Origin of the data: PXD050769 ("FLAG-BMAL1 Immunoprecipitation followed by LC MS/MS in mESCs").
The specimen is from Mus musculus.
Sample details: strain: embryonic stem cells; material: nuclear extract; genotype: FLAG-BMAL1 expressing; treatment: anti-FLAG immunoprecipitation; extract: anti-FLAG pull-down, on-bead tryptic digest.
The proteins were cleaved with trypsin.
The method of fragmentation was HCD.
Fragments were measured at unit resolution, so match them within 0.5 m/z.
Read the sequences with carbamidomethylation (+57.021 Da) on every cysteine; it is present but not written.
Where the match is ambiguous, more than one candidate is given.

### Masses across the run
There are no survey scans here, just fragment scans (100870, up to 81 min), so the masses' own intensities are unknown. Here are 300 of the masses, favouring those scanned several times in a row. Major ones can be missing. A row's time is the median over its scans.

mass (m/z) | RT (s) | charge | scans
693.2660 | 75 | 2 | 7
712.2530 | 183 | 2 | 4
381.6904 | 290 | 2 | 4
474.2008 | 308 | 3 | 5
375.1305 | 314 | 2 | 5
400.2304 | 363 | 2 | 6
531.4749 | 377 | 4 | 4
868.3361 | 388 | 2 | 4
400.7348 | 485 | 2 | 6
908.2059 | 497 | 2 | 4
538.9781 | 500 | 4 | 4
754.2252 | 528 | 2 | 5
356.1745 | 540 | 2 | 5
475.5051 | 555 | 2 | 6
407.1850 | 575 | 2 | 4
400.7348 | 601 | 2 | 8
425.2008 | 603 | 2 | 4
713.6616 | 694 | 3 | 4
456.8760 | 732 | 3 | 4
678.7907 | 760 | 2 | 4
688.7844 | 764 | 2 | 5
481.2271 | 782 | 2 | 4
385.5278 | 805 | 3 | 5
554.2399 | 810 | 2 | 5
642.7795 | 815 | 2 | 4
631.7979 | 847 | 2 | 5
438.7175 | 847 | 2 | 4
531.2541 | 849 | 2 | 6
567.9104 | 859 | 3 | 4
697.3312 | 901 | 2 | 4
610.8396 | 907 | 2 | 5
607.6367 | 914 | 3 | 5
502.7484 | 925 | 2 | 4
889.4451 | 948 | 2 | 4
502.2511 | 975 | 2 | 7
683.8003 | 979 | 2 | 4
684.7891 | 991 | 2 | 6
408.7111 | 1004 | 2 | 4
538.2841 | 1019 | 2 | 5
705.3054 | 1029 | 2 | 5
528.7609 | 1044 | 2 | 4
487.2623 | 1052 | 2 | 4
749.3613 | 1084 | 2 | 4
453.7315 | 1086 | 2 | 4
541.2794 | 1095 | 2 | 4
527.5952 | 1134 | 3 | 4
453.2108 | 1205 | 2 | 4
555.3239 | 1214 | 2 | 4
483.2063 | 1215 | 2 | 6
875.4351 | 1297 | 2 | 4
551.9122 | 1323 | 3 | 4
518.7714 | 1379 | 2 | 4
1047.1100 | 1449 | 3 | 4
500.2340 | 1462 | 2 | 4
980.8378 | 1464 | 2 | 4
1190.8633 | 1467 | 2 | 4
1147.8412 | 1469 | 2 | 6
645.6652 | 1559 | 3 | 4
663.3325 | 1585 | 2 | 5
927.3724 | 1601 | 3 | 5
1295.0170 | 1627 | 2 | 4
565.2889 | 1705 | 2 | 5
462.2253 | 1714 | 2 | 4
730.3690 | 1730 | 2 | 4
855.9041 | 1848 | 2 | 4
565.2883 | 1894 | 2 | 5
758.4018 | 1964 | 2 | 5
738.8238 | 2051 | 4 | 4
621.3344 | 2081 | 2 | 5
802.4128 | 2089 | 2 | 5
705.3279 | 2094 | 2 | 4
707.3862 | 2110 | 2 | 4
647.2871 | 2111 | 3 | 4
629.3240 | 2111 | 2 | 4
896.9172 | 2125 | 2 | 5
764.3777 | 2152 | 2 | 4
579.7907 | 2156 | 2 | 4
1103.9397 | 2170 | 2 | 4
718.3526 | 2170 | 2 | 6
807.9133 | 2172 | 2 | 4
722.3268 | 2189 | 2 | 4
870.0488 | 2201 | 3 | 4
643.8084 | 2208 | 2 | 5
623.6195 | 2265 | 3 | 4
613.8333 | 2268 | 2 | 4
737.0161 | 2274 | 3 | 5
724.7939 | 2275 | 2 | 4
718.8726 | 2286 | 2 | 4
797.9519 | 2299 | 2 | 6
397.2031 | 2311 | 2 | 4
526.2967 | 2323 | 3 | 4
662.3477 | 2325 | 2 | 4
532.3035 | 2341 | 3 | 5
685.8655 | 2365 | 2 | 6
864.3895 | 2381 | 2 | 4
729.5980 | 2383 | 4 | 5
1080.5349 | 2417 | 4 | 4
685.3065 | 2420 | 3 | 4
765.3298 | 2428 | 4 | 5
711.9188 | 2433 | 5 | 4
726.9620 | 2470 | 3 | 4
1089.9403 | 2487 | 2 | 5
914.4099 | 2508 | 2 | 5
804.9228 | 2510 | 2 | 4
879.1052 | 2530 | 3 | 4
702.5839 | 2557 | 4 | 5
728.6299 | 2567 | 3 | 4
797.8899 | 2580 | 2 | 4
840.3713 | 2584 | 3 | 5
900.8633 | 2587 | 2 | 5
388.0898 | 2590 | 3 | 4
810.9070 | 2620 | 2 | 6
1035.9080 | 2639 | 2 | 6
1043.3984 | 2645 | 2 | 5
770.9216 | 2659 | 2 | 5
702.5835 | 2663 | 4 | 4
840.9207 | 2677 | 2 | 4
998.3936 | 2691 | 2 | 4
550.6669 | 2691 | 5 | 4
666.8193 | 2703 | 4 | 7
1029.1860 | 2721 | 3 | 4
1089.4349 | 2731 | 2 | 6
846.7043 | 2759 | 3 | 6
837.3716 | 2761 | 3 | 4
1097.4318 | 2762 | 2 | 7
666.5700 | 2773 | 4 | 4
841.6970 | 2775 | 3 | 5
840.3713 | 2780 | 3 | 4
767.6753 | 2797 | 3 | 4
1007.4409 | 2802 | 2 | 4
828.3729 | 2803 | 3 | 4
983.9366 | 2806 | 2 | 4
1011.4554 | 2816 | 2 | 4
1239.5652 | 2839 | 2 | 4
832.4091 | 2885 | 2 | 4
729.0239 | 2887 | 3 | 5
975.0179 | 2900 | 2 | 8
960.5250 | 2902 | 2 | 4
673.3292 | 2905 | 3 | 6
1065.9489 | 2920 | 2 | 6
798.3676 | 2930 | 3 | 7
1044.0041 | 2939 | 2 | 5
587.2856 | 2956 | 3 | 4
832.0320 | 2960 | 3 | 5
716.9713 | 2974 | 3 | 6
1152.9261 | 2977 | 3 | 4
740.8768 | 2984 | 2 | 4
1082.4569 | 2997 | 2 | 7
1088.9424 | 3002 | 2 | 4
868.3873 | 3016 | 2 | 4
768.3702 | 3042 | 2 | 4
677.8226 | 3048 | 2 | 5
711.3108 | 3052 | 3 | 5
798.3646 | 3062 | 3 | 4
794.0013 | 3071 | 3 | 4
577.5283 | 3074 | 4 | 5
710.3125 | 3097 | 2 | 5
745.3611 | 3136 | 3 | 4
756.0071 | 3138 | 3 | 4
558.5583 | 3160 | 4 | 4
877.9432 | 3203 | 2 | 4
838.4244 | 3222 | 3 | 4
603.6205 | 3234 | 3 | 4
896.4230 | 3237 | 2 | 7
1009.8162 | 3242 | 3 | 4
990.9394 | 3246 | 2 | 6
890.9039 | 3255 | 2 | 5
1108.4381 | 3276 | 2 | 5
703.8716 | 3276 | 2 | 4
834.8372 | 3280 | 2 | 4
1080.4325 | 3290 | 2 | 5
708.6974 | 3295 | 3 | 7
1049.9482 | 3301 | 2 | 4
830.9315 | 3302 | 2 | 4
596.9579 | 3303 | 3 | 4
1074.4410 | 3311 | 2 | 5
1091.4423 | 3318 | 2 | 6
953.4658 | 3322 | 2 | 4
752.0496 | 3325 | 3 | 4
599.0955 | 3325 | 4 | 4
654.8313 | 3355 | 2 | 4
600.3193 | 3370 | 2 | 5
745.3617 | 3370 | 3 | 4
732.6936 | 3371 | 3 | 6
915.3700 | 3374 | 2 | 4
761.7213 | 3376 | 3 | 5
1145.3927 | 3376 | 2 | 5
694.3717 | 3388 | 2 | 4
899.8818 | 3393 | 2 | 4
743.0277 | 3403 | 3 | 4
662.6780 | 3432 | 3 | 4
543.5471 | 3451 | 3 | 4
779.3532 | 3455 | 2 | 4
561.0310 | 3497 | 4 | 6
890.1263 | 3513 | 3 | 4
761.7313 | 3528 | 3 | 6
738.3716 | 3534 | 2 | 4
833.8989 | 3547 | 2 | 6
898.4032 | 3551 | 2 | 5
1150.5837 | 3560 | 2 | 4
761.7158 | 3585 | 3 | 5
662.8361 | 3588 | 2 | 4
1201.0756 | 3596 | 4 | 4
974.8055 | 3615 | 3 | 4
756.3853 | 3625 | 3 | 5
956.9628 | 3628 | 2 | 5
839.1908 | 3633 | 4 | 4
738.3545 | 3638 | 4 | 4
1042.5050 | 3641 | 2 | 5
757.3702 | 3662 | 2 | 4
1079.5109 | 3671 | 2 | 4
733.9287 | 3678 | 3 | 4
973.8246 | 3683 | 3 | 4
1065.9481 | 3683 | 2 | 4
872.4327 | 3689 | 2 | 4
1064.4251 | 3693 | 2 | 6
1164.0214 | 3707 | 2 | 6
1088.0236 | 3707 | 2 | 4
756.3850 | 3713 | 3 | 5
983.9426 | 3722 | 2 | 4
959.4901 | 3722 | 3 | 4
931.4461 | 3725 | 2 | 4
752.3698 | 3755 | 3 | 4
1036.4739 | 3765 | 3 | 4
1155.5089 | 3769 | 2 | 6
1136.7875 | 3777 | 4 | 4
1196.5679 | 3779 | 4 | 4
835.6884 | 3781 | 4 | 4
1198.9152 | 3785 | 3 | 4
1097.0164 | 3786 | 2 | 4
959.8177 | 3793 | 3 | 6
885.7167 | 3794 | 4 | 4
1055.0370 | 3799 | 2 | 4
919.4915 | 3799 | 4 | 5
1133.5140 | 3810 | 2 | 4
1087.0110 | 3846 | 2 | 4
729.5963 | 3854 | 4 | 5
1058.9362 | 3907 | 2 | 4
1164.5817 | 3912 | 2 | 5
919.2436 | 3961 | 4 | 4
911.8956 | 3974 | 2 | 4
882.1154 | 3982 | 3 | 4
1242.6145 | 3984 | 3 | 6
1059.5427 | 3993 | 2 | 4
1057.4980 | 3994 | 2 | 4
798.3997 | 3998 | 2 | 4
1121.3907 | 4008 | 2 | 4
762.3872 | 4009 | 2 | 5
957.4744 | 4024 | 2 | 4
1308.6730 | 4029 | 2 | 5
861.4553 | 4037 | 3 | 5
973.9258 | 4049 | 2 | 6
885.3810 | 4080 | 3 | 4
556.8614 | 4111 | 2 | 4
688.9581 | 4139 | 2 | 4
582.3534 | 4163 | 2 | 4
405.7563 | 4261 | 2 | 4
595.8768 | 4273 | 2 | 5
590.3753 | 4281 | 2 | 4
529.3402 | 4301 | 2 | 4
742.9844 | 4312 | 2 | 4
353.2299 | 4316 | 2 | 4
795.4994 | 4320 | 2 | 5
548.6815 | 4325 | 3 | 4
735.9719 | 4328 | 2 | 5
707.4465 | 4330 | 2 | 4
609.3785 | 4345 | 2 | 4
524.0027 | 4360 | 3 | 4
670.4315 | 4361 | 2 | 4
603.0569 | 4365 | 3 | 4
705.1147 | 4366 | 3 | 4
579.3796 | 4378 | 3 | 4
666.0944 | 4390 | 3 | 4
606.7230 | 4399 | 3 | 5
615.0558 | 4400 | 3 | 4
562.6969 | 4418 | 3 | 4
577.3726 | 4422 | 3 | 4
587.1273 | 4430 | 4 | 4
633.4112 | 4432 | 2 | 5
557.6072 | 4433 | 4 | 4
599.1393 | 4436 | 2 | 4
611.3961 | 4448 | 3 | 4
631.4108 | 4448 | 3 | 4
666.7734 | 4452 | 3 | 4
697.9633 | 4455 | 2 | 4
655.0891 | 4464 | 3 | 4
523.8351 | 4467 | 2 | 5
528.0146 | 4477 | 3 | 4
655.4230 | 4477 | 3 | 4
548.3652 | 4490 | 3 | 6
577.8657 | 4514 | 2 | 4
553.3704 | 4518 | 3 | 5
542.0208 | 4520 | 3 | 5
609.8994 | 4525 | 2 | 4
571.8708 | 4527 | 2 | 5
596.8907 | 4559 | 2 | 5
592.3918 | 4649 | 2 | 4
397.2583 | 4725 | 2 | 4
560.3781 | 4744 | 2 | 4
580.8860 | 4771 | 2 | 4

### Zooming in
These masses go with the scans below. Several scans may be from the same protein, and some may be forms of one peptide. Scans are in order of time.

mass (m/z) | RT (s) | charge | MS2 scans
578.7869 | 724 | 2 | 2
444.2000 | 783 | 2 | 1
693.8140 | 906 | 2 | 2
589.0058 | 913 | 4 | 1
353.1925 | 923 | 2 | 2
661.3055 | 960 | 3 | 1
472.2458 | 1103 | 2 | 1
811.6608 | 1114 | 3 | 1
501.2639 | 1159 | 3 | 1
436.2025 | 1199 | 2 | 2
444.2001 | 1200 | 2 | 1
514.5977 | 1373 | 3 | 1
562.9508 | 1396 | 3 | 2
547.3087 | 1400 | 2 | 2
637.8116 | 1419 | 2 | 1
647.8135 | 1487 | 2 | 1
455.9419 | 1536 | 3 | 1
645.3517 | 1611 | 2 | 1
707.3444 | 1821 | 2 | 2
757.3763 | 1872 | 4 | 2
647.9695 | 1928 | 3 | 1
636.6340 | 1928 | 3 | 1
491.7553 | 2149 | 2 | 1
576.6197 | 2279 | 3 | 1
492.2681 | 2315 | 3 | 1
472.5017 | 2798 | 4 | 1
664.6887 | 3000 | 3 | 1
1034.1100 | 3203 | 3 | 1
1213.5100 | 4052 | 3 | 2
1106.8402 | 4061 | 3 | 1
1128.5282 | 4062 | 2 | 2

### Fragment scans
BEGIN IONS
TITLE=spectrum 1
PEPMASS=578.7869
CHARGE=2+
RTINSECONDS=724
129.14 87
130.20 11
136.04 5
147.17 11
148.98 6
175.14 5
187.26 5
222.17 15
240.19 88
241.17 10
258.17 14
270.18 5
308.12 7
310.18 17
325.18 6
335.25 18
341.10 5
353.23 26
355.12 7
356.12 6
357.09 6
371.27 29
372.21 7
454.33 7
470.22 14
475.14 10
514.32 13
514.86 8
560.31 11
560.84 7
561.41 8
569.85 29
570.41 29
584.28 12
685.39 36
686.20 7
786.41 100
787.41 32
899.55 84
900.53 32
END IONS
Top hit: EKITTNCYK, near certain, 99%
Source protein: Basic helix-loop-helix ARNT-like protein 1 (Bmal1, Q9WTL8)
Fragment annotation:
y1-H2O 129.14
Y immonium 136.04
y1 147.17
b2-H2O 240.19
b2 258.17
y2 310.18
b3-H2O 353.23
b3 371.27
b3 iso1 372.21
b4-H2O 454.33
y3 470.22
y8^2+ 514.32
p-H2O^2+ 569.85
y4 584.28
y5 685.39
y5 iso1 686.20
y6 786.41
y6 iso1 787.41
y7 899.55
y7 iso1 900.53

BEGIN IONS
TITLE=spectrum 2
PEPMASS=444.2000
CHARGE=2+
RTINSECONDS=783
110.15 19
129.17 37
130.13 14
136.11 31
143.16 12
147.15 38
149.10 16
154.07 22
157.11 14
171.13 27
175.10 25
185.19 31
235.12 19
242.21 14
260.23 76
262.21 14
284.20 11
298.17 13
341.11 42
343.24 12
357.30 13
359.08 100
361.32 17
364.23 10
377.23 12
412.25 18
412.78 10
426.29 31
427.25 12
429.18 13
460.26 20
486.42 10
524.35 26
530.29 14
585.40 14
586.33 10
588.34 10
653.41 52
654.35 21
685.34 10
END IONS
Top hit: SM[Oxidation]EYVSR, near certain, 99%
Source protein: Basic helix-loop-helix ARNT-like protein 1 (Bmal1, Q9WTL8)
Fragment annotation:
Y immonium 136.11
y1-H2O 157.11
y1 175.10
b2 235.12
y2 262.21
y3-H2O 343.24
y3 361.32
b3 364.23
y4 524.35
y5 653.41
y5 iso1 654.35
a6 685.34

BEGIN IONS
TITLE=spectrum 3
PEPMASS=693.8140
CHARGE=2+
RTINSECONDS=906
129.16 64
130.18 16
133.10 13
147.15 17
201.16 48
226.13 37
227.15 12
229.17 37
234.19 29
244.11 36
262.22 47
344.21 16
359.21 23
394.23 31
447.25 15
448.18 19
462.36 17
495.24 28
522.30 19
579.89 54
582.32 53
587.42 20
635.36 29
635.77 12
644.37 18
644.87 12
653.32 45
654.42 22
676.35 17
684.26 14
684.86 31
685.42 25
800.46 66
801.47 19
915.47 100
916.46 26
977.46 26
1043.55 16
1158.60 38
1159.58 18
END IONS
Top hit: VEDKDFASTCSK, near certain, 99%
Source protein: Basic helix-loop-helix ARNT-like protein 1 (Bmal1, Q9WTL8)
Fragment annotation:
y1-H2O 129.16
y1 147.15
a2 201.16
b2 229.17
y2 234.19
b3 344.21
y3 394.23
y4 495.24
y9^2+ 522.30
y10^2+ 579.89
y5 582.32
b5 587.42
y6-H2O or y11-H2O^2+ 635.36
y11^2+ 644.37
y6 653.32
y6 iso1 654.42
p-H2O^2+ 684.86
y7 800.46
y7 iso1 801.47
y8 915.47
y8 iso1 916.46
y9 1043.55
y10 1158.60
y10 iso1 1159.58

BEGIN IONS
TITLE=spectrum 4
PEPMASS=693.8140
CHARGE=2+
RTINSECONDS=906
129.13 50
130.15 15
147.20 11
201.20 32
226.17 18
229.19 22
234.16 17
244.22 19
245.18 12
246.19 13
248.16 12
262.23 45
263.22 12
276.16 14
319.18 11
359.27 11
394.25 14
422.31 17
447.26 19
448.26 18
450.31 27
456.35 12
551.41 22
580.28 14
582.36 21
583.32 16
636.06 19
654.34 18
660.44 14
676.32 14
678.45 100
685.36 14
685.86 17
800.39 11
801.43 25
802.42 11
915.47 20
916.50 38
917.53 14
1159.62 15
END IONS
Same precursor as scan 3 and at about the same time. The peaks in common include scan 3's b2, y1, y2, y3, y5, y7 and y8.
Top hit: VEDKDFASTCSK, near certain, 99%
Source protein: Basic helix-loop-helix ARNT-like protein 1 (Bmal1, Q9WTL8)
Fragment annotation:
y1-H2O 129.13
y1 147.20
a2 201.20
b2 229.19
y2 234.16
y3 394.25
y5 582.36
y7 800.39
y8 915.47

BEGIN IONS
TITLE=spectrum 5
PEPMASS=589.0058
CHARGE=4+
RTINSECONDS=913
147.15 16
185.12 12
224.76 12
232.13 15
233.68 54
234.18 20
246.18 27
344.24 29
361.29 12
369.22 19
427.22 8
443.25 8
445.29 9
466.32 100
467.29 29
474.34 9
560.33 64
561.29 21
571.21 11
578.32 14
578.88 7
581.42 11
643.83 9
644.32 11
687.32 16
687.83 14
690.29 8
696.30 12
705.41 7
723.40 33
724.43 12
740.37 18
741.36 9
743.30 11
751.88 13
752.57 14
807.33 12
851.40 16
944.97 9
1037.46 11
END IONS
Top hit: KGSATDYQESMDTDKDDPHGR, near certain, 99%
Source protein: a variant or close relative of Basic helix-loop-helix ARNT-like protein 1 (Bmal1, Q9WTL8)
Fragment annotation:
y3^2+ 185.12
y2 232.13
y4^2+ 233.68
b4 344.24
y3 369.22
b5-H2O 427.22
b5 445.29
y4 466.32
y4 iso1 467.29
b6 560.33
b6 iso1 561.29
y10^2+ 578.32
y5 581.42
y11^2+ 643.83
y12^2+ 687.32
y6 696.30
b7-H2O 705.41
b7 723.40
b7 iso1 724.43
y13^2+ 751.88
b8 851.40

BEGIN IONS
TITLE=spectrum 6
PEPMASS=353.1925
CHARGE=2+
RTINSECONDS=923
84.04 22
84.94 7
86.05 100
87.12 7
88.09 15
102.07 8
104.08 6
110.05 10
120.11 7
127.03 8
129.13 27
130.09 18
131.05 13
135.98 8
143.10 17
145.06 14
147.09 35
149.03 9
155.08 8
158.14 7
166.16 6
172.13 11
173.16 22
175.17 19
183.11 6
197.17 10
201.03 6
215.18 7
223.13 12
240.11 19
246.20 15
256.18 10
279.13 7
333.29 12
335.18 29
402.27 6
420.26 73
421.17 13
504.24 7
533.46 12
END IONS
Top hit: DGISSVK, near certain, 99%
Source protein: WD repeat domain-containing protein 83 (Wdr83, Q9DAJ4) (or a close relative)
Fragment annotation:
L/I immonium 86.05
a1 88.09
y1-H2O 129.13
a2 145.06
y1 147.09
b2-H2O 155.08
b2 173.16
y2 246.20
y3 333.29
y4-H2O 402.27
y4 420.26
y4 iso1 421.17
y5 533.46

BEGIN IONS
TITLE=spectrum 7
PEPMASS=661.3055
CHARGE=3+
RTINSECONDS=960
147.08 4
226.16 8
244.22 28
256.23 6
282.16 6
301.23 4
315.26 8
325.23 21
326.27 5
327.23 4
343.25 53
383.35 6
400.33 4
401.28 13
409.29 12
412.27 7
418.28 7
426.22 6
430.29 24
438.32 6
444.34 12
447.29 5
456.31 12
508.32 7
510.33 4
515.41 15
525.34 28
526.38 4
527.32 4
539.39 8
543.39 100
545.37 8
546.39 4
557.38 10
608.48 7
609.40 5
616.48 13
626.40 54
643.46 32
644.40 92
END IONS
Top hit: no confident match

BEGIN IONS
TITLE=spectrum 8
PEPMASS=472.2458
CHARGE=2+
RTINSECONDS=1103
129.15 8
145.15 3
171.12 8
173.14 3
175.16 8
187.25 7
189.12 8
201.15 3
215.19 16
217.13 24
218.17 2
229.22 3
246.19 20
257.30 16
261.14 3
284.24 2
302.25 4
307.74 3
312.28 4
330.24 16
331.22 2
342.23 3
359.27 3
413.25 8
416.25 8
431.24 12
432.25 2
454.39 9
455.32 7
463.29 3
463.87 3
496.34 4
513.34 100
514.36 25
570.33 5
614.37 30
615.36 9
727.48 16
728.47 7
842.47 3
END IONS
Top hit: TDITPGPSR, near certain, 99%
Source protein: Basic helix-loop-helix ARNT-like protein 1 (Bmal1, Q9WTL8)
Fragment annotation:
y1 175.16
a2 189.12
b2 217.13
y5^2+ 257.30
a3 302.25
y6^2+ 307.74
b3-H2O 312.28
b3 330.24
y3-NH3 342.23
y3 359.27
b4-H2O 413.25
y4 416.25
b4 431.24
b4 iso1 432.25
p-H2O^2+ 463.29
y5-NH3 496.34
y5 513.34
y5 iso1 514.36
y6 614.37
y6 iso1 615.36
y7 727.48
y7 iso1 728.47
y8 842.47

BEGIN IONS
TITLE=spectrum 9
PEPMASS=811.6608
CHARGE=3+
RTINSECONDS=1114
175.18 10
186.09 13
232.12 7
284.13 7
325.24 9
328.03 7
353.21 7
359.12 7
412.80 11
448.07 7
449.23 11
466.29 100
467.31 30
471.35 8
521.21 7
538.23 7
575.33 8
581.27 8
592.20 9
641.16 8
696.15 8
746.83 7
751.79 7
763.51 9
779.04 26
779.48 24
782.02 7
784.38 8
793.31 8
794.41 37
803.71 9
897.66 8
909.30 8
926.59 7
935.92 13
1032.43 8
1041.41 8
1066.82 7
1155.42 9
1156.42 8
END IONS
Relative to scan 5, the neutral mass is about 79.97 Da heavier. Shared peaks include scan 5's y2, y4, y5 and y13^2+.
Top hit: KGS[Phospho]ATDYQESMDTDKDDPHGR, toss-up, 50% / KGSAT[Phospho]DYQESMDTDKDDPHGR, long shot, 30% / KGSATDY[Phospho]QESMDTDKDDPHGR, long shot, 10%
Source protein: a variant or close relative of Basic helix-loop-helix ARNT-like protein 1 (Bmal1, Q9WTL8)
Fragment annotation for the leading candidate:
y1 175.18
b2 186.09
y2 232.12
a3 325.24
y7^2+ 412.80
y4-NH3 449.23
y4 466.29
y4 iso1 467.31
y5 581.27
y13^2+ 751.79
p-H3PO4^3+ 779.04
y15^2+ 897.66
y18^2+ 1041.41
y10 1155.42
y10 iso1 1156.42

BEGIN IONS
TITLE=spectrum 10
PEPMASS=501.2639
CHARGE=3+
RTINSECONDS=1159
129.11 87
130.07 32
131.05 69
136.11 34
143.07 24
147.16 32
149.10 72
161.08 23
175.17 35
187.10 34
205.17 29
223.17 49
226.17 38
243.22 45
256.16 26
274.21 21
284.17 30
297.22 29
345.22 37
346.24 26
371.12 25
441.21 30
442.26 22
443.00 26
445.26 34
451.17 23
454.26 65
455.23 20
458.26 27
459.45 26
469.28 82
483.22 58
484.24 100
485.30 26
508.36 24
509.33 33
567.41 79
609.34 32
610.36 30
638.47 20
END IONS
Top hit: NQKDYNTALGLHK, near certain, 99%
Source protein: RNA-binding protein 12B-B (Rbm12b2, Q66JV4) (or a close relative)
Fragment annotation:
y1-H2O 129.11
Y immonium 136.11
y1 147.16
b2 243.22
y2 284.17
b3 371.12
y4 454.26
y4 iso1 455.23
a4 458.26
y5 567.41
y6 638.47

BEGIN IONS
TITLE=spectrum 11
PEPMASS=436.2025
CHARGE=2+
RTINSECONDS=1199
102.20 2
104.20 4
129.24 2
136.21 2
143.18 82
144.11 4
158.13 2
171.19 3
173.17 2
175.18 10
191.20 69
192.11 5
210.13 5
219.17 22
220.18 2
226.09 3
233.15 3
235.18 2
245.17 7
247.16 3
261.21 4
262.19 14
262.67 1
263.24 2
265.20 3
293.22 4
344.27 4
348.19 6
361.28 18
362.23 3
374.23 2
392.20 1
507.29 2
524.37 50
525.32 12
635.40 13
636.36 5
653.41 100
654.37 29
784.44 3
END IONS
Compared with scan 2, this peptide measures about 16.00 Da lighter. Shared peaks include that scan's y1, y2, y3, y4 and y5. Shifted by that mass: that scan's b2 to 219.17, b3 to 348.19.
Top hit: SMEYVSR, near certain, 99%
Source protein: Basic helix-loop-helix ARNT-like protein 1 (Bmal1, Q9WTL8)
Fragment annotation:
M immonium 104.20
Y immonium 136.21
y1-NH3 158.13
y1 175.18
a2 191.20
b2 219.17
y2-NH3 245.17
y2 262.19
y3-NH3 344.27
b3 348.19
y3 361.28
y3 iso1 362.23
y4-NH3 507.29
y4 524.37
y4 iso1 525.32
y5-H2O 635.40
y5 653.41
y5 iso1 654.37
y6 784.44

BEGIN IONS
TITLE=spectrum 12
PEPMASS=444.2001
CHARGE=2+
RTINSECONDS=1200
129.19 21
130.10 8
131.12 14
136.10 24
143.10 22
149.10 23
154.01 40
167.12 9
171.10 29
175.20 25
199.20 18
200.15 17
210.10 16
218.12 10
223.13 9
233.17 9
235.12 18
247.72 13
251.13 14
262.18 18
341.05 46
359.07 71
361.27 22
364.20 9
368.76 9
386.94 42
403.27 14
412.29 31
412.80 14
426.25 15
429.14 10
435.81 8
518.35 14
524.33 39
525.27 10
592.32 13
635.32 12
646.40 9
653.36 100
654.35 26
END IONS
The same precursor as scan 2, but 7 min later. Shared peaks include scan 2's b2, b3, y1, y2, y3, y4 and y5.
Top hit: SM[Oxidation]EYVSR, near certain, 99%
Source protein: Basic helix-loop-helix ARNT-like protein 1 (Bmal1, Q9WTL8)
Fragment annotation:
Y immonium 136.10
y1 175.20
b2 235.12
y2 262.18
y3 361.27
b3 364.20
y4 524.33
y4 iso1 525.27
y5-H2O 635.32
y5 653.36
y5 iso1 654.35

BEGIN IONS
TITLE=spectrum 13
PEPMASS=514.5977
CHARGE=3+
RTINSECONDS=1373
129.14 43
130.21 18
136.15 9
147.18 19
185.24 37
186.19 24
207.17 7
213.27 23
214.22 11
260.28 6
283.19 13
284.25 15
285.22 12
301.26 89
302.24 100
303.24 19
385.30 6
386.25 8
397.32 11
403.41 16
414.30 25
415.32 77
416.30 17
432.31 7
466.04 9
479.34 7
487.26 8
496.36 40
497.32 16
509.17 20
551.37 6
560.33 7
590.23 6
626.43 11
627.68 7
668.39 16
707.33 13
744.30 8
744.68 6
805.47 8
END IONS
Top hit: KSFCTIHSTGYLK, near certain, 99%
Source protein: Basic helix-loop-helix ARNT-like protein 1 (Bmal1, Q9WTL8)
Fragment annotation:
y1-H2O 129.14
Y immonium 136.15
y1 147.18
y2 260.28
y7^2+ 403.41
b12^3+ or y12-H2O^3+ 466.04
b10-H2O^2+ 551.37
b10^2+ 560.33
y10^2+ 590.23
y6 668.39
y12^2+ 707.33
y7 805.47

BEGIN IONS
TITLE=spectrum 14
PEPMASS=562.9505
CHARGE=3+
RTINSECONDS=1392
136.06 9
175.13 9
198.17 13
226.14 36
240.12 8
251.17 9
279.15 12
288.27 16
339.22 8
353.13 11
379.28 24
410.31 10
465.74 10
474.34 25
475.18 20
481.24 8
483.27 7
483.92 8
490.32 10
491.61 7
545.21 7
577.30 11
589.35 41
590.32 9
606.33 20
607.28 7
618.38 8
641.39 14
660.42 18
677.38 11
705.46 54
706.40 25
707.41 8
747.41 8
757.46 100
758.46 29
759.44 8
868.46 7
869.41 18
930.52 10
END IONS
Top hit: LHSHMVPQPAN[Deamidated]GEIR, near certain, 98%
Source protein: Basic helix-loop-helix ARNT-like protein 1 (Bmal1, Q9WTL8)
Fragment annotation:
y1 175.13
b2 251.17
y2 288.27
y7^2+ 379.28
b8^2+ 465.74
y4 474.34
y5 589.35
y5 iso1 590.32
b5 606.33
y6 660.42
a6 677.38
b6 705.46
b6 iso1 706.40
y7 757.46
y7 iso1 758.46
y8-NH3 868.46
b8 930.52

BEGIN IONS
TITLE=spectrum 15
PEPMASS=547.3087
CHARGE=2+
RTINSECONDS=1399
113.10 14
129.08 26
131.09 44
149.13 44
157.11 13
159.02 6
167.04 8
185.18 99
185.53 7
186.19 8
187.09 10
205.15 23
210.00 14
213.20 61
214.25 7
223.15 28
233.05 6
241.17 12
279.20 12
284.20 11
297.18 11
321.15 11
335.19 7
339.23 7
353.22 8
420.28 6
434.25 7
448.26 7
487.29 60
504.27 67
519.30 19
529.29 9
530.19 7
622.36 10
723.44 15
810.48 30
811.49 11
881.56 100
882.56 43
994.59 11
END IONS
Top hit: VLASTSTLSSK, near certain, 99%
Source protein: Zinc finger CCCH domain-containing protein 3 (Zc3h3, Q8CHP0)
Fragment annotation:
y1-H2O 129.08
a2 185.18
b2 213.20
b3 284.20
y3 321.15
b4-H2O 353.22
y4 434.25
y6 622.36
y7 723.44
y8 810.48
y8 iso1 811.49
y9 881.56
y9 iso1 882.56
y10 994.59

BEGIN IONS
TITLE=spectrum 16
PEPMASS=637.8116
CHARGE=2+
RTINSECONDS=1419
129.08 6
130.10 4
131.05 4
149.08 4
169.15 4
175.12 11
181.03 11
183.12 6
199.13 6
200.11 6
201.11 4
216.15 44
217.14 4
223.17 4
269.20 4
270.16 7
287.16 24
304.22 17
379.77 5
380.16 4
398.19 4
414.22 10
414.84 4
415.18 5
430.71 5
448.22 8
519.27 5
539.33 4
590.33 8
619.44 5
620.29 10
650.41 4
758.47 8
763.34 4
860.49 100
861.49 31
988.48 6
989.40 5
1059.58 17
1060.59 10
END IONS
Top hit: SQAQPIMAGTDR, near certain, 99%
Source protein: Little elongation complex subunit 1 (Ice1, E9Q286)
Fragment annotation:
y1 175.12
b2-NH3 199.13
b2 216.15
b3-H2O 269.20
b3-NH3 270.16
b3 287.16
b4-NH3 398.19
b4 415.18
y8^2+ 430.71
y4 448.22
y5 519.27
y6 650.41
y7 763.34
y8 860.49
y8 iso1 861.49
y9 988.48
y10 1059.58
y10 iso1 1060.59

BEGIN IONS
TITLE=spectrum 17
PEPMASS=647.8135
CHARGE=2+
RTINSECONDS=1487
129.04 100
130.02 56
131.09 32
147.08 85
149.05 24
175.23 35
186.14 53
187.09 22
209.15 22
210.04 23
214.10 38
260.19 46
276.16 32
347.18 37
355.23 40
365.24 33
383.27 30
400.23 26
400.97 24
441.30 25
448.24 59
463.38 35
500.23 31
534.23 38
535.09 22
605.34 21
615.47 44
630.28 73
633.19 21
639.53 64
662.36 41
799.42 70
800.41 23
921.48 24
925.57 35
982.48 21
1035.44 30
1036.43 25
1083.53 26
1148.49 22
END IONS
Top hit: [Gln->pyro-Glu]-QPSSLHQCNLK, near certain, 99%
Source protein: Shugoshin 2A (Sgo2a, Q7TSY8)
Fragment annotation:
y1-H2O 129.04
y1 147.08
b2 209.15
y2 260.19
b4-H2O 365.24
b4 383.27
y6^2+ 400.23
y8^2+ 500.23
y4 534.23
a6 605.34
b6 633.19
y5 662.36
y6 799.42
y6 iso1 800.41
b8 921.48
y8-NH3 982.48
b9 1035.44
b9 iso1 1036.43
b10 1148.49

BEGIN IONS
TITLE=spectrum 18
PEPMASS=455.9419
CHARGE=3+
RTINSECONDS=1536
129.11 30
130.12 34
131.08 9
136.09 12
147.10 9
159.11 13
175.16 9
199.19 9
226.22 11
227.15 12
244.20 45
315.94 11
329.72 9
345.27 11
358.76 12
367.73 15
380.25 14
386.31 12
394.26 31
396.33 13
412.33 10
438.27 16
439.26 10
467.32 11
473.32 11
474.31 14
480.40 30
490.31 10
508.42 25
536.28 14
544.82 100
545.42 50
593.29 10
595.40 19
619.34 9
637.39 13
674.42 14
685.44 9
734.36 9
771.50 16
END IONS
Top hit: NRPVKPSIWIR, near certain, 99%
Source protein: Little elongation complex subunit 1 (Ice1, E9Q286)
Fragment annotation:
b2^2+ 136.09
W immonium 159.11
y1 175.16
y6^2+ 386.31
b4 467.32
y3 474.31
b5 595.40
y5 674.42
y6 771.50

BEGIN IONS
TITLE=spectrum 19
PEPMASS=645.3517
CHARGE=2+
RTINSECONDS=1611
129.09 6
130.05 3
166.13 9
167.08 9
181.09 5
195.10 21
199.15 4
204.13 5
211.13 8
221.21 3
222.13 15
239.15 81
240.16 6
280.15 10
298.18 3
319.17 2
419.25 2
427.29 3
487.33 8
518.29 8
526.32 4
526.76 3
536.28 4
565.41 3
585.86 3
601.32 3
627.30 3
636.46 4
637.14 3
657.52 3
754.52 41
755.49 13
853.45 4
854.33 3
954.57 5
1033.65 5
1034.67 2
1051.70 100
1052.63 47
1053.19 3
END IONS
Top hit: THPTVPGIPGGTR, near certain, 99%
Source protein: Basic helix-loop-helix ARNT-like protein 1 (Bmal1, Q9WTL8)
Fragment annotation:
a2 211.13
b2-H2O 221.21
b2-NH3 222.13
b2 239.15
b3-NH3 319.17
b4-H2O 419.25
y9^2+ 427.29
y5 487.33
b5-H2O 518.29
y11^2+ 526.32
b5 536.28
y12-H2O^2+ 585.86
p-H2O^2+ 636.46
y7 657.52
y8 754.52
y8 iso1 755.49
y9 853.45
y9 iso1 854.33
y10 954.57
y11-H2O 1033.65
y11 1051.70
y11 iso1 1052.63

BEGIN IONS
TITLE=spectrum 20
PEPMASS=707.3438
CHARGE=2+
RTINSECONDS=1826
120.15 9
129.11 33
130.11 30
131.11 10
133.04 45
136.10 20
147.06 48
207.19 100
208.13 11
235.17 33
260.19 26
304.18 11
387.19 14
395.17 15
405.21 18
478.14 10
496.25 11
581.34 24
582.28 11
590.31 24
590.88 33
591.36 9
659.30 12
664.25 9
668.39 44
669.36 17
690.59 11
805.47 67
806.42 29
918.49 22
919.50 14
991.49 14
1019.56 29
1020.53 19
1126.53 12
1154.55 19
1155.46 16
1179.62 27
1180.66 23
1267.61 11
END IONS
Relative to scan 13, this peptide measures about 128.10 Da lighter. Shared peaks include that scan's y1, y2, y6, y7 and y10^2+.
Top hit: SFCTIHSTGYLK, near certain, 99%
Source protein: Basic helix-loop-helix ARNT-like protein 1 (Bmal1, Q9WTL8)
Fragment annotation:
F immonium 120.15
y1-H2O 129.11
Y immonium 136.10
y1 147.06
a2 207.19
b2 235.17
y2 260.19
b3 395.17
y3-H2O 405.21
b4-H2O 478.14
b4 496.25
y5 or a5 581.34
y10^2+ 590.31
y6 668.39
y6 iso1 669.36
y7 805.47
y7 iso1 806.42
y8 918.49
y8 iso1 919.50
b9 991.49
y9 1019.56
y9 iso1 1020.53
a10 1126.53
b10 1154.55
b10 iso1 1155.46
y10 1179.62
y10 iso1 1180.66
b11 1267.61

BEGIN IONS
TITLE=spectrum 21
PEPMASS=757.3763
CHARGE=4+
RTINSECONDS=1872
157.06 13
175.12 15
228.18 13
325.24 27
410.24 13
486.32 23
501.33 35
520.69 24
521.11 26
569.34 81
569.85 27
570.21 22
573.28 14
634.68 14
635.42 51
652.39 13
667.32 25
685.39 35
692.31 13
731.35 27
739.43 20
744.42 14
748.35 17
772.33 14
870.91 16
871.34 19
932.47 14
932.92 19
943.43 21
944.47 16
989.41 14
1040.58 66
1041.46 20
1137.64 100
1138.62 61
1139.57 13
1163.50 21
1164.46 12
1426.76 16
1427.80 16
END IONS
Top hit: IRGSSPSSCGSSPLNITSTPPPDASSPGGKK, near certain, 99%
Source protein: Basic helix-loop-helix ARNT-like protein 1 (Bmal1, Q9WTL8)
Fragment annotation:
y5 486.32
b5 501.33
y12^2+ 569.34
y6 573.28
b7-H2O 667.32
b7 685.39
y8 731.35
b15^2+ or a8 744.42
b8 772.33
y19^2+ 932.92
y10 943.43
b10 989.41
y11 1040.58
y11 iso1 1041.46
y12 1137.64
y12 iso1 1138.62
b12 1163.50
b12 iso1 1164.46
y15 1426.76
y15 iso1 1427.80

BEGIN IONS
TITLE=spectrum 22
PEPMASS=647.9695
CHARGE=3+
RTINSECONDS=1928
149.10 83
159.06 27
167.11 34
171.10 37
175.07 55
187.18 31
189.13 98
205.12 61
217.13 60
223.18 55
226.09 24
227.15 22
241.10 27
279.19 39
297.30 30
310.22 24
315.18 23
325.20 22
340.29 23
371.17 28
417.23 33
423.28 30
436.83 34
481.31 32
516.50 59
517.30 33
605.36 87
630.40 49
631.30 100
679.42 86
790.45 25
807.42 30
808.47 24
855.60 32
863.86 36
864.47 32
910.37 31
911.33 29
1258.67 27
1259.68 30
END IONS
Top hit: SEDSQHPEPQQYVLER, near certain, 99%
Source protein: Zinc finger CCCH domain-containing protein 3 (Zc3h3, Q8CHP0)
Fragment annotation:
y1 175.07
a2 189.13
b2 217.13
y5^2+ 340.29
y3 417.23
y4 or y8^2+ 516.50
y5 679.42
y6-NH3 790.45
y6 807.42
y14^2+ 863.86
b8 910.37
y10 1258.67

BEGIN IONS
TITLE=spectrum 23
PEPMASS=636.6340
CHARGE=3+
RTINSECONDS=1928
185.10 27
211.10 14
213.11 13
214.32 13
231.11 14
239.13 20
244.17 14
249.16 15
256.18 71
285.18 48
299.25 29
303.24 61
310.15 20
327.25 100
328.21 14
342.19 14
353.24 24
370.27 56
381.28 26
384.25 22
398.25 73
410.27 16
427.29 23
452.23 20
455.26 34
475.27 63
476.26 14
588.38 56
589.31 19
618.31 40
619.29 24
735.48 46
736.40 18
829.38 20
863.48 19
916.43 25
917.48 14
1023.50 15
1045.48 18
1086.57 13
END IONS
Top hit: VGPHSTSYSEQFIGDQR, near certain, 99%
Source protein: Zinc finger CCCH domain-containing protein 3 (Zc3h3, Q8CHP0)
Fragment annotation:
y2-H2O 285.18
y2 303.24
y4 475.27
y4 iso1 476.26
y5 588.38
y5 iso1 589.31
y6 735.48
y6 iso1 736.40
b8 829.38
y7 863.48
b9 916.43
b9 iso1 917.48
b10 1045.48

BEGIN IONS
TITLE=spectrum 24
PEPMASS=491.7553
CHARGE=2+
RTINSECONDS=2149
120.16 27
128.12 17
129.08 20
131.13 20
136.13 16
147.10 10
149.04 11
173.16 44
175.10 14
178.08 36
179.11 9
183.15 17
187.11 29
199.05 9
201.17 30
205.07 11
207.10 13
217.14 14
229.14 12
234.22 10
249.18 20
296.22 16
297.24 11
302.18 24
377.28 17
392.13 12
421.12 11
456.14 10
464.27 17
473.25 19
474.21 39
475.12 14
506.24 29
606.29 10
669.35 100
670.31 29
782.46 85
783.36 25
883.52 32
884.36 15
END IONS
Top hit: VTIYEAMR, very likely, 95%
Source protein: Plectin (Plec, Q9QXS1)
Fragment annotation:
Y immonium 136.13
a2 173.16
y1 175.10
b2-H2O 183.15
b2 201.17
b3-H2O 296.22
y3 377.28
y4 506.24
b5 606.29
y5 669.35
y5 iso1 670.31
y6 782.46
y6 iso1 783.36
y7 883.52
y7 iso1 884.36

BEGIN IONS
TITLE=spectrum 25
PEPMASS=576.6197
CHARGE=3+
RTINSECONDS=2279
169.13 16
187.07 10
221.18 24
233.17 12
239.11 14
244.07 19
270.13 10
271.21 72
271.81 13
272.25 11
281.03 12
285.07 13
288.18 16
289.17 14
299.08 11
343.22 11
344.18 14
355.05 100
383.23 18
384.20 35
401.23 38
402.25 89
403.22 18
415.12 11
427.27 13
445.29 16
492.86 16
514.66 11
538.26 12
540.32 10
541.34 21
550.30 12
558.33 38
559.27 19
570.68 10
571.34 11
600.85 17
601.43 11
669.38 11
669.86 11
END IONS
Top hit: DAGFHTN[Deamidated]GTGLDLRPR, very likely, 95%
Source protein: RNA-binding protein 12B-B (Rbm12b2, Q66JV4) (or a close relative)
Fragment annotation:
b2-H2O 169.13
b2 187.07
b3 244.07
y4^2+ 271.21
b8^2+ or y11^3+ 401.23
y9^2+ 492.86
y4 541.34
y10^2+ 550.30
p-H2O^3+ 570.68
y11^2+ 600.85
y12^2+ 669.38

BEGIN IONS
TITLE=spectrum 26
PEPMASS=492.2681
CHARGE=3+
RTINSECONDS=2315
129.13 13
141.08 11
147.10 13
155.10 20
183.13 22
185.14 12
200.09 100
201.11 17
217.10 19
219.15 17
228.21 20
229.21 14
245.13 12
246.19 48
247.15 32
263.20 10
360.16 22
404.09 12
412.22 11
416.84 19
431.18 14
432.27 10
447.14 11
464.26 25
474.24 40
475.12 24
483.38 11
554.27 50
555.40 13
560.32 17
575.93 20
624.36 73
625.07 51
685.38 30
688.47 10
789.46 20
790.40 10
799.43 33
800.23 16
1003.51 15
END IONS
Top hit: NLPFDVTKGEVQK, near certain, 98%
Source protein: RNA-binding protein 12B-B (Rbm12b2, Q66JV4) (or a close relative)
Fragment annotation:
y1-H2O 129.13
y1 147.10
a2 200.09
b2 228.21
y11^3+ 416.84
y5 560.32
y10^2+ 575.93
y11^2+ 624.36
y6 688.47
y7 789.46
y7 iso1 790.40
y9 1003.51

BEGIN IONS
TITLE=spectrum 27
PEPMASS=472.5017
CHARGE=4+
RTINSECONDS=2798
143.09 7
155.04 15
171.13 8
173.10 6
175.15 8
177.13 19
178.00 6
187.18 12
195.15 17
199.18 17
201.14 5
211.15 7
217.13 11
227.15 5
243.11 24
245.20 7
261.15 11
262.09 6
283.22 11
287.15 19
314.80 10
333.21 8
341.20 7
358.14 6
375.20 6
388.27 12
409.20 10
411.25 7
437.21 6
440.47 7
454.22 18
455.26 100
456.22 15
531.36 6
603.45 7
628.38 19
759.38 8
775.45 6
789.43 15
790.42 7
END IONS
Top hit: LLDKDTGELLGEYVGHK, very likely, 90%
Source protein: WD repeat domain-containing protein 83 (Wdr83, Q9DAJ4)
Fragment annotation:
y3^2+ 171.13
a2 199.18
b2 227.15
y3 341.20
y5 603.45
y7 789.43
y7 iso1 790.42

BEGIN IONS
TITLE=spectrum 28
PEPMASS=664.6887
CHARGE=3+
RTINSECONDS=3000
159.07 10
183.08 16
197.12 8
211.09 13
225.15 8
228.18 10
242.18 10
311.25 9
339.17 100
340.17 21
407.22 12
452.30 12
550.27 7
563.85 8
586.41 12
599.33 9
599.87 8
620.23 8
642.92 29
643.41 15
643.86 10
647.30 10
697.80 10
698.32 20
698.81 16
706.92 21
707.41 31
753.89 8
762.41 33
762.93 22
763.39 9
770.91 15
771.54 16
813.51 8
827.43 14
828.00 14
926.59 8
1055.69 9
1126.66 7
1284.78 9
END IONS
Top hit: unidentified

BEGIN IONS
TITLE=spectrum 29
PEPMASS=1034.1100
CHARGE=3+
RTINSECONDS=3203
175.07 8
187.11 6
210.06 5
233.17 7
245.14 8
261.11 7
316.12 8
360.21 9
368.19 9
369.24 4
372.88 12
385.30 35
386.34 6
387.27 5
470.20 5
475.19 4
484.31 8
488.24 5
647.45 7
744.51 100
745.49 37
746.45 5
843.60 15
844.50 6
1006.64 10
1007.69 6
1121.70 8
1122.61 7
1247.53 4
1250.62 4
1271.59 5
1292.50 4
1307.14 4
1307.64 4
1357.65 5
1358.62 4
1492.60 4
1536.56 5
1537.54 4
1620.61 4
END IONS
Top hit: ADEATAGGSRSEDEDEDDEDYVPYVPLR, near certain, 99%
Source protein: Probable ATP-dependent RNA helicase DDX41 (Ddx41, Q91VN6)
Fragment annotation:
y1 175.07
b2 187.11
b3 316.12
y3-NH3 368.19
y6^2+ 372.88
y3 385.30
y3 iso1 386.34
b5-H2O 470.20
y4 484.31
b5 488.24
y5 647.45
y6 744.51
y6 iso1 745.49
y7 843.60
y7 iso1 844.50
y8 1006.64
y8 iso1 1007.69
y9 1121.70
y9 iso1 1122.61
b13 1247.53
y10 1250.62
y22^2+ 1271.59
y23^2+ 1307.14
y24^2+ 1357.65
b16 1620.61

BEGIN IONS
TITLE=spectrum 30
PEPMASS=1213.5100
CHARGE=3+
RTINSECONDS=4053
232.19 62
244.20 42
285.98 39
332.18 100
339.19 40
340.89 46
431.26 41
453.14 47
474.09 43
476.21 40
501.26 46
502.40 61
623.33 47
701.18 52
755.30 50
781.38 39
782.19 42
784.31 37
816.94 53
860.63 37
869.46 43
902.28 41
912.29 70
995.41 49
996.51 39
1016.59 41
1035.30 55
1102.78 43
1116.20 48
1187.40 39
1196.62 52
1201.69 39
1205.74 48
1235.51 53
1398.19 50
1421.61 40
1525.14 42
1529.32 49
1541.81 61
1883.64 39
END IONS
Top hit: no reliable match

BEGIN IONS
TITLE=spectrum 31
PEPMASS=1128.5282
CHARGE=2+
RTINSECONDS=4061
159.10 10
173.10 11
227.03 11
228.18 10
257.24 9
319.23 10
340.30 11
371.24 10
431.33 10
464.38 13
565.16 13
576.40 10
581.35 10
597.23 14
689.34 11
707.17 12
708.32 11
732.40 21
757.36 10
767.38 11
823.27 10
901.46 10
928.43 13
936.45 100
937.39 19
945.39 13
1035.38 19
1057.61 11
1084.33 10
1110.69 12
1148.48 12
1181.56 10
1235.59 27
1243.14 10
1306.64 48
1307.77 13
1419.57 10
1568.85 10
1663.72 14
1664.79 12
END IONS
Top hit: MNSFIDELASLVPTCNAMSR, very likely, 90%
Source protein: Basic helix-loop-helix ARNT-like protein 1 (Bmal1, Q9WTL8)
Fragment annotation:
y4 464.38
a5 565.16
b5-NH3 576.40
y8 936.45
y8 iso1 937.39
y9 1035.38
y10 1148.48
y11 1235.59
y12 1306.64
y12 iso1 1307.77
y13 1419.57
y15 1663.72
y15 iso1 1664.79

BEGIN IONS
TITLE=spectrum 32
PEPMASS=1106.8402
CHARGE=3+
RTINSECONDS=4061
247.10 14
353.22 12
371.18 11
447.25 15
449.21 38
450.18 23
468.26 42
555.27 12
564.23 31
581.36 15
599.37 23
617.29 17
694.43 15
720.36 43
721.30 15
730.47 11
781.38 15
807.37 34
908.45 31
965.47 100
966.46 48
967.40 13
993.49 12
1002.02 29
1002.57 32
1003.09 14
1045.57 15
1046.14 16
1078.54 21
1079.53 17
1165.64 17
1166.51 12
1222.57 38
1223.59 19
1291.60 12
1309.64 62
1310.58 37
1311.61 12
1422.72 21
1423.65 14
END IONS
Top hit: MDISSTISDFMSPGPTDLLSGSLGTSGVDCNR selected as M+1, very likely, 90%
Source protein: Basic helix-loop-helix ARNT-like protein 1 (Bmal1, Q9WTL8)
Fragment annotation:
b2 247.10
b4 447.25
y3 449.21
y4 564.23
b6-H2O 617.29
y6 720.36
y6 iso1 721.30
b7-H2O 730.47
y7 807.37
y8 908.45
y9 965.47
y9 iso1 966.46
y20^2+ 1002.02
y21^2+ 1045.57
y10 1078.54
y11 1165.64
y11 iso1 1166.51
y12 1222.57
y12 iso1 1223.59
y13-H2O 1291.60
y13 1309.64
y13 iso1 1310.58
y14 1422.72
y14 iso1 1423.65

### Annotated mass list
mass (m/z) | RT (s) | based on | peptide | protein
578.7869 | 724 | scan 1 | EKITTNCYK | Bmal1
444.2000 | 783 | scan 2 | SM[Oxidation]EYVSR | Bmal1
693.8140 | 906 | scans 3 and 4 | VEDKDFASTCSK | Bmal1
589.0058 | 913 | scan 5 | KGSATDYQESMDTDKDDPHGR | a variant or close relative of Bmal1
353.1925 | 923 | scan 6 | DGISSVK | Wdr83 (or a close relative)
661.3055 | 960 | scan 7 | unassigned | -
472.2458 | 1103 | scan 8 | TDITPGPSR | Bmal1
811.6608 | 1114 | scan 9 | KGS[Phospho]ATDYQESMDTDKDDPHGR (site uncertain) | a variant or close relative of Bmal1
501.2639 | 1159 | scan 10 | NQKDYNTALGLHK | Rbm12b2 (or a close relative)
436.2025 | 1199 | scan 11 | SMEYVSR | Bmal1
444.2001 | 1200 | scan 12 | SM[Oxidation]EYVSR | Bmal1
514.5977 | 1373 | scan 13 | KSFCTIHSTGYLK | Bmal1
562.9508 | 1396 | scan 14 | LHSHMVPQPAN[Deamidated]GEIR | Bmal1
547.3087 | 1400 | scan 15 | VLASTSTLSSK | Zc3h3
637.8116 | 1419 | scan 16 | SQAQPIMAGTDR | Ice1
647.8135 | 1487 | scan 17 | [Gln->pyro-Glu]-QPSSLHQCNLK | Sgo2a
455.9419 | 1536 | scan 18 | NRPVKPSIWIR | Ice1
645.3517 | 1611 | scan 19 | THPTVPGIPGGTR | Bmal1
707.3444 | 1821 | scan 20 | SFCTIHSTGYLK | Bmal1
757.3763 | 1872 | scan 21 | IRGSSPSSCGSSPLNITSTPPPDASSPGGKK | Bmal1
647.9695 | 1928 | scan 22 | SEDSQHPEPQQYVLER | Zc3h3
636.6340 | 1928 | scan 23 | VGPHSTSYSEQFIGDQR | Zc3h3
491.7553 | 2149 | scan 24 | VTIYEAMR | Plec
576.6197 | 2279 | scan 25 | DAGFHTN[Deamidated]GTGLDLRPR | Rbm12b2 (or a close relative)
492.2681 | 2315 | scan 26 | NLPFDVTKGEVQK | Rbm12b2 (or a close relative)
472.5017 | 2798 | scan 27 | LLDKDTGELLGEYVGHK | Wdr83
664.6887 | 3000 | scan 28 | unassigned | -
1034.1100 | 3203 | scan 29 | ADEATAGGSRSEDEDEDDEDYVPYVPLR | Ddx41
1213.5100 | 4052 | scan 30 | unassigned | -
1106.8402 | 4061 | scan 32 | MDISSTISDFMSPGPTDLLSGSLGTSGVDCNR selected as M+1 | Bmal1
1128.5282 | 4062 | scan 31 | MNSFIDELASLVPTCNAMSR | Bmal1

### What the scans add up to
- Scans 1, 2, 3, 4, 5, 8, 9, 11, 12, 13, 14, 19, 20, 21, 31 and 32: 12 peptides of Basic helix-loop-helix ARNT-like protein 1 (Bmal1, Q9WTL8) or of its close relatives.
- Scans 6 and 27: 2 peptides of WD repeat domain-containing protein 83 (Wdr83, Q9DAJ4). These scans cover residues 154-160 and 217-233 of its 315 residues. 1 of the peptides could also come from a close relative.
- Scans 10, 25 and 26: 3 peptides of RNA-binding protein 12B-B (Rbm12b2, Q66JV4). These scans cover residues 129-144, 332-344 and 407-419 of its 834 residues. Each could also come from a close relative.
- Scans 15, 22 and 23: 3 peptides of Zinc finger CCCH domain-containing protein 3 (Zc3h3, Q8CHP0). These scans cover residues 98-113, 246-262 and 858-868 of its 950 residues.
- Scans 16 and 18: 2 peptides of Little elongation complex subunit 1 (Ice1, E9Q286). These scans cover residues 1477-1487 and 1564-1575 of its 2241 residues.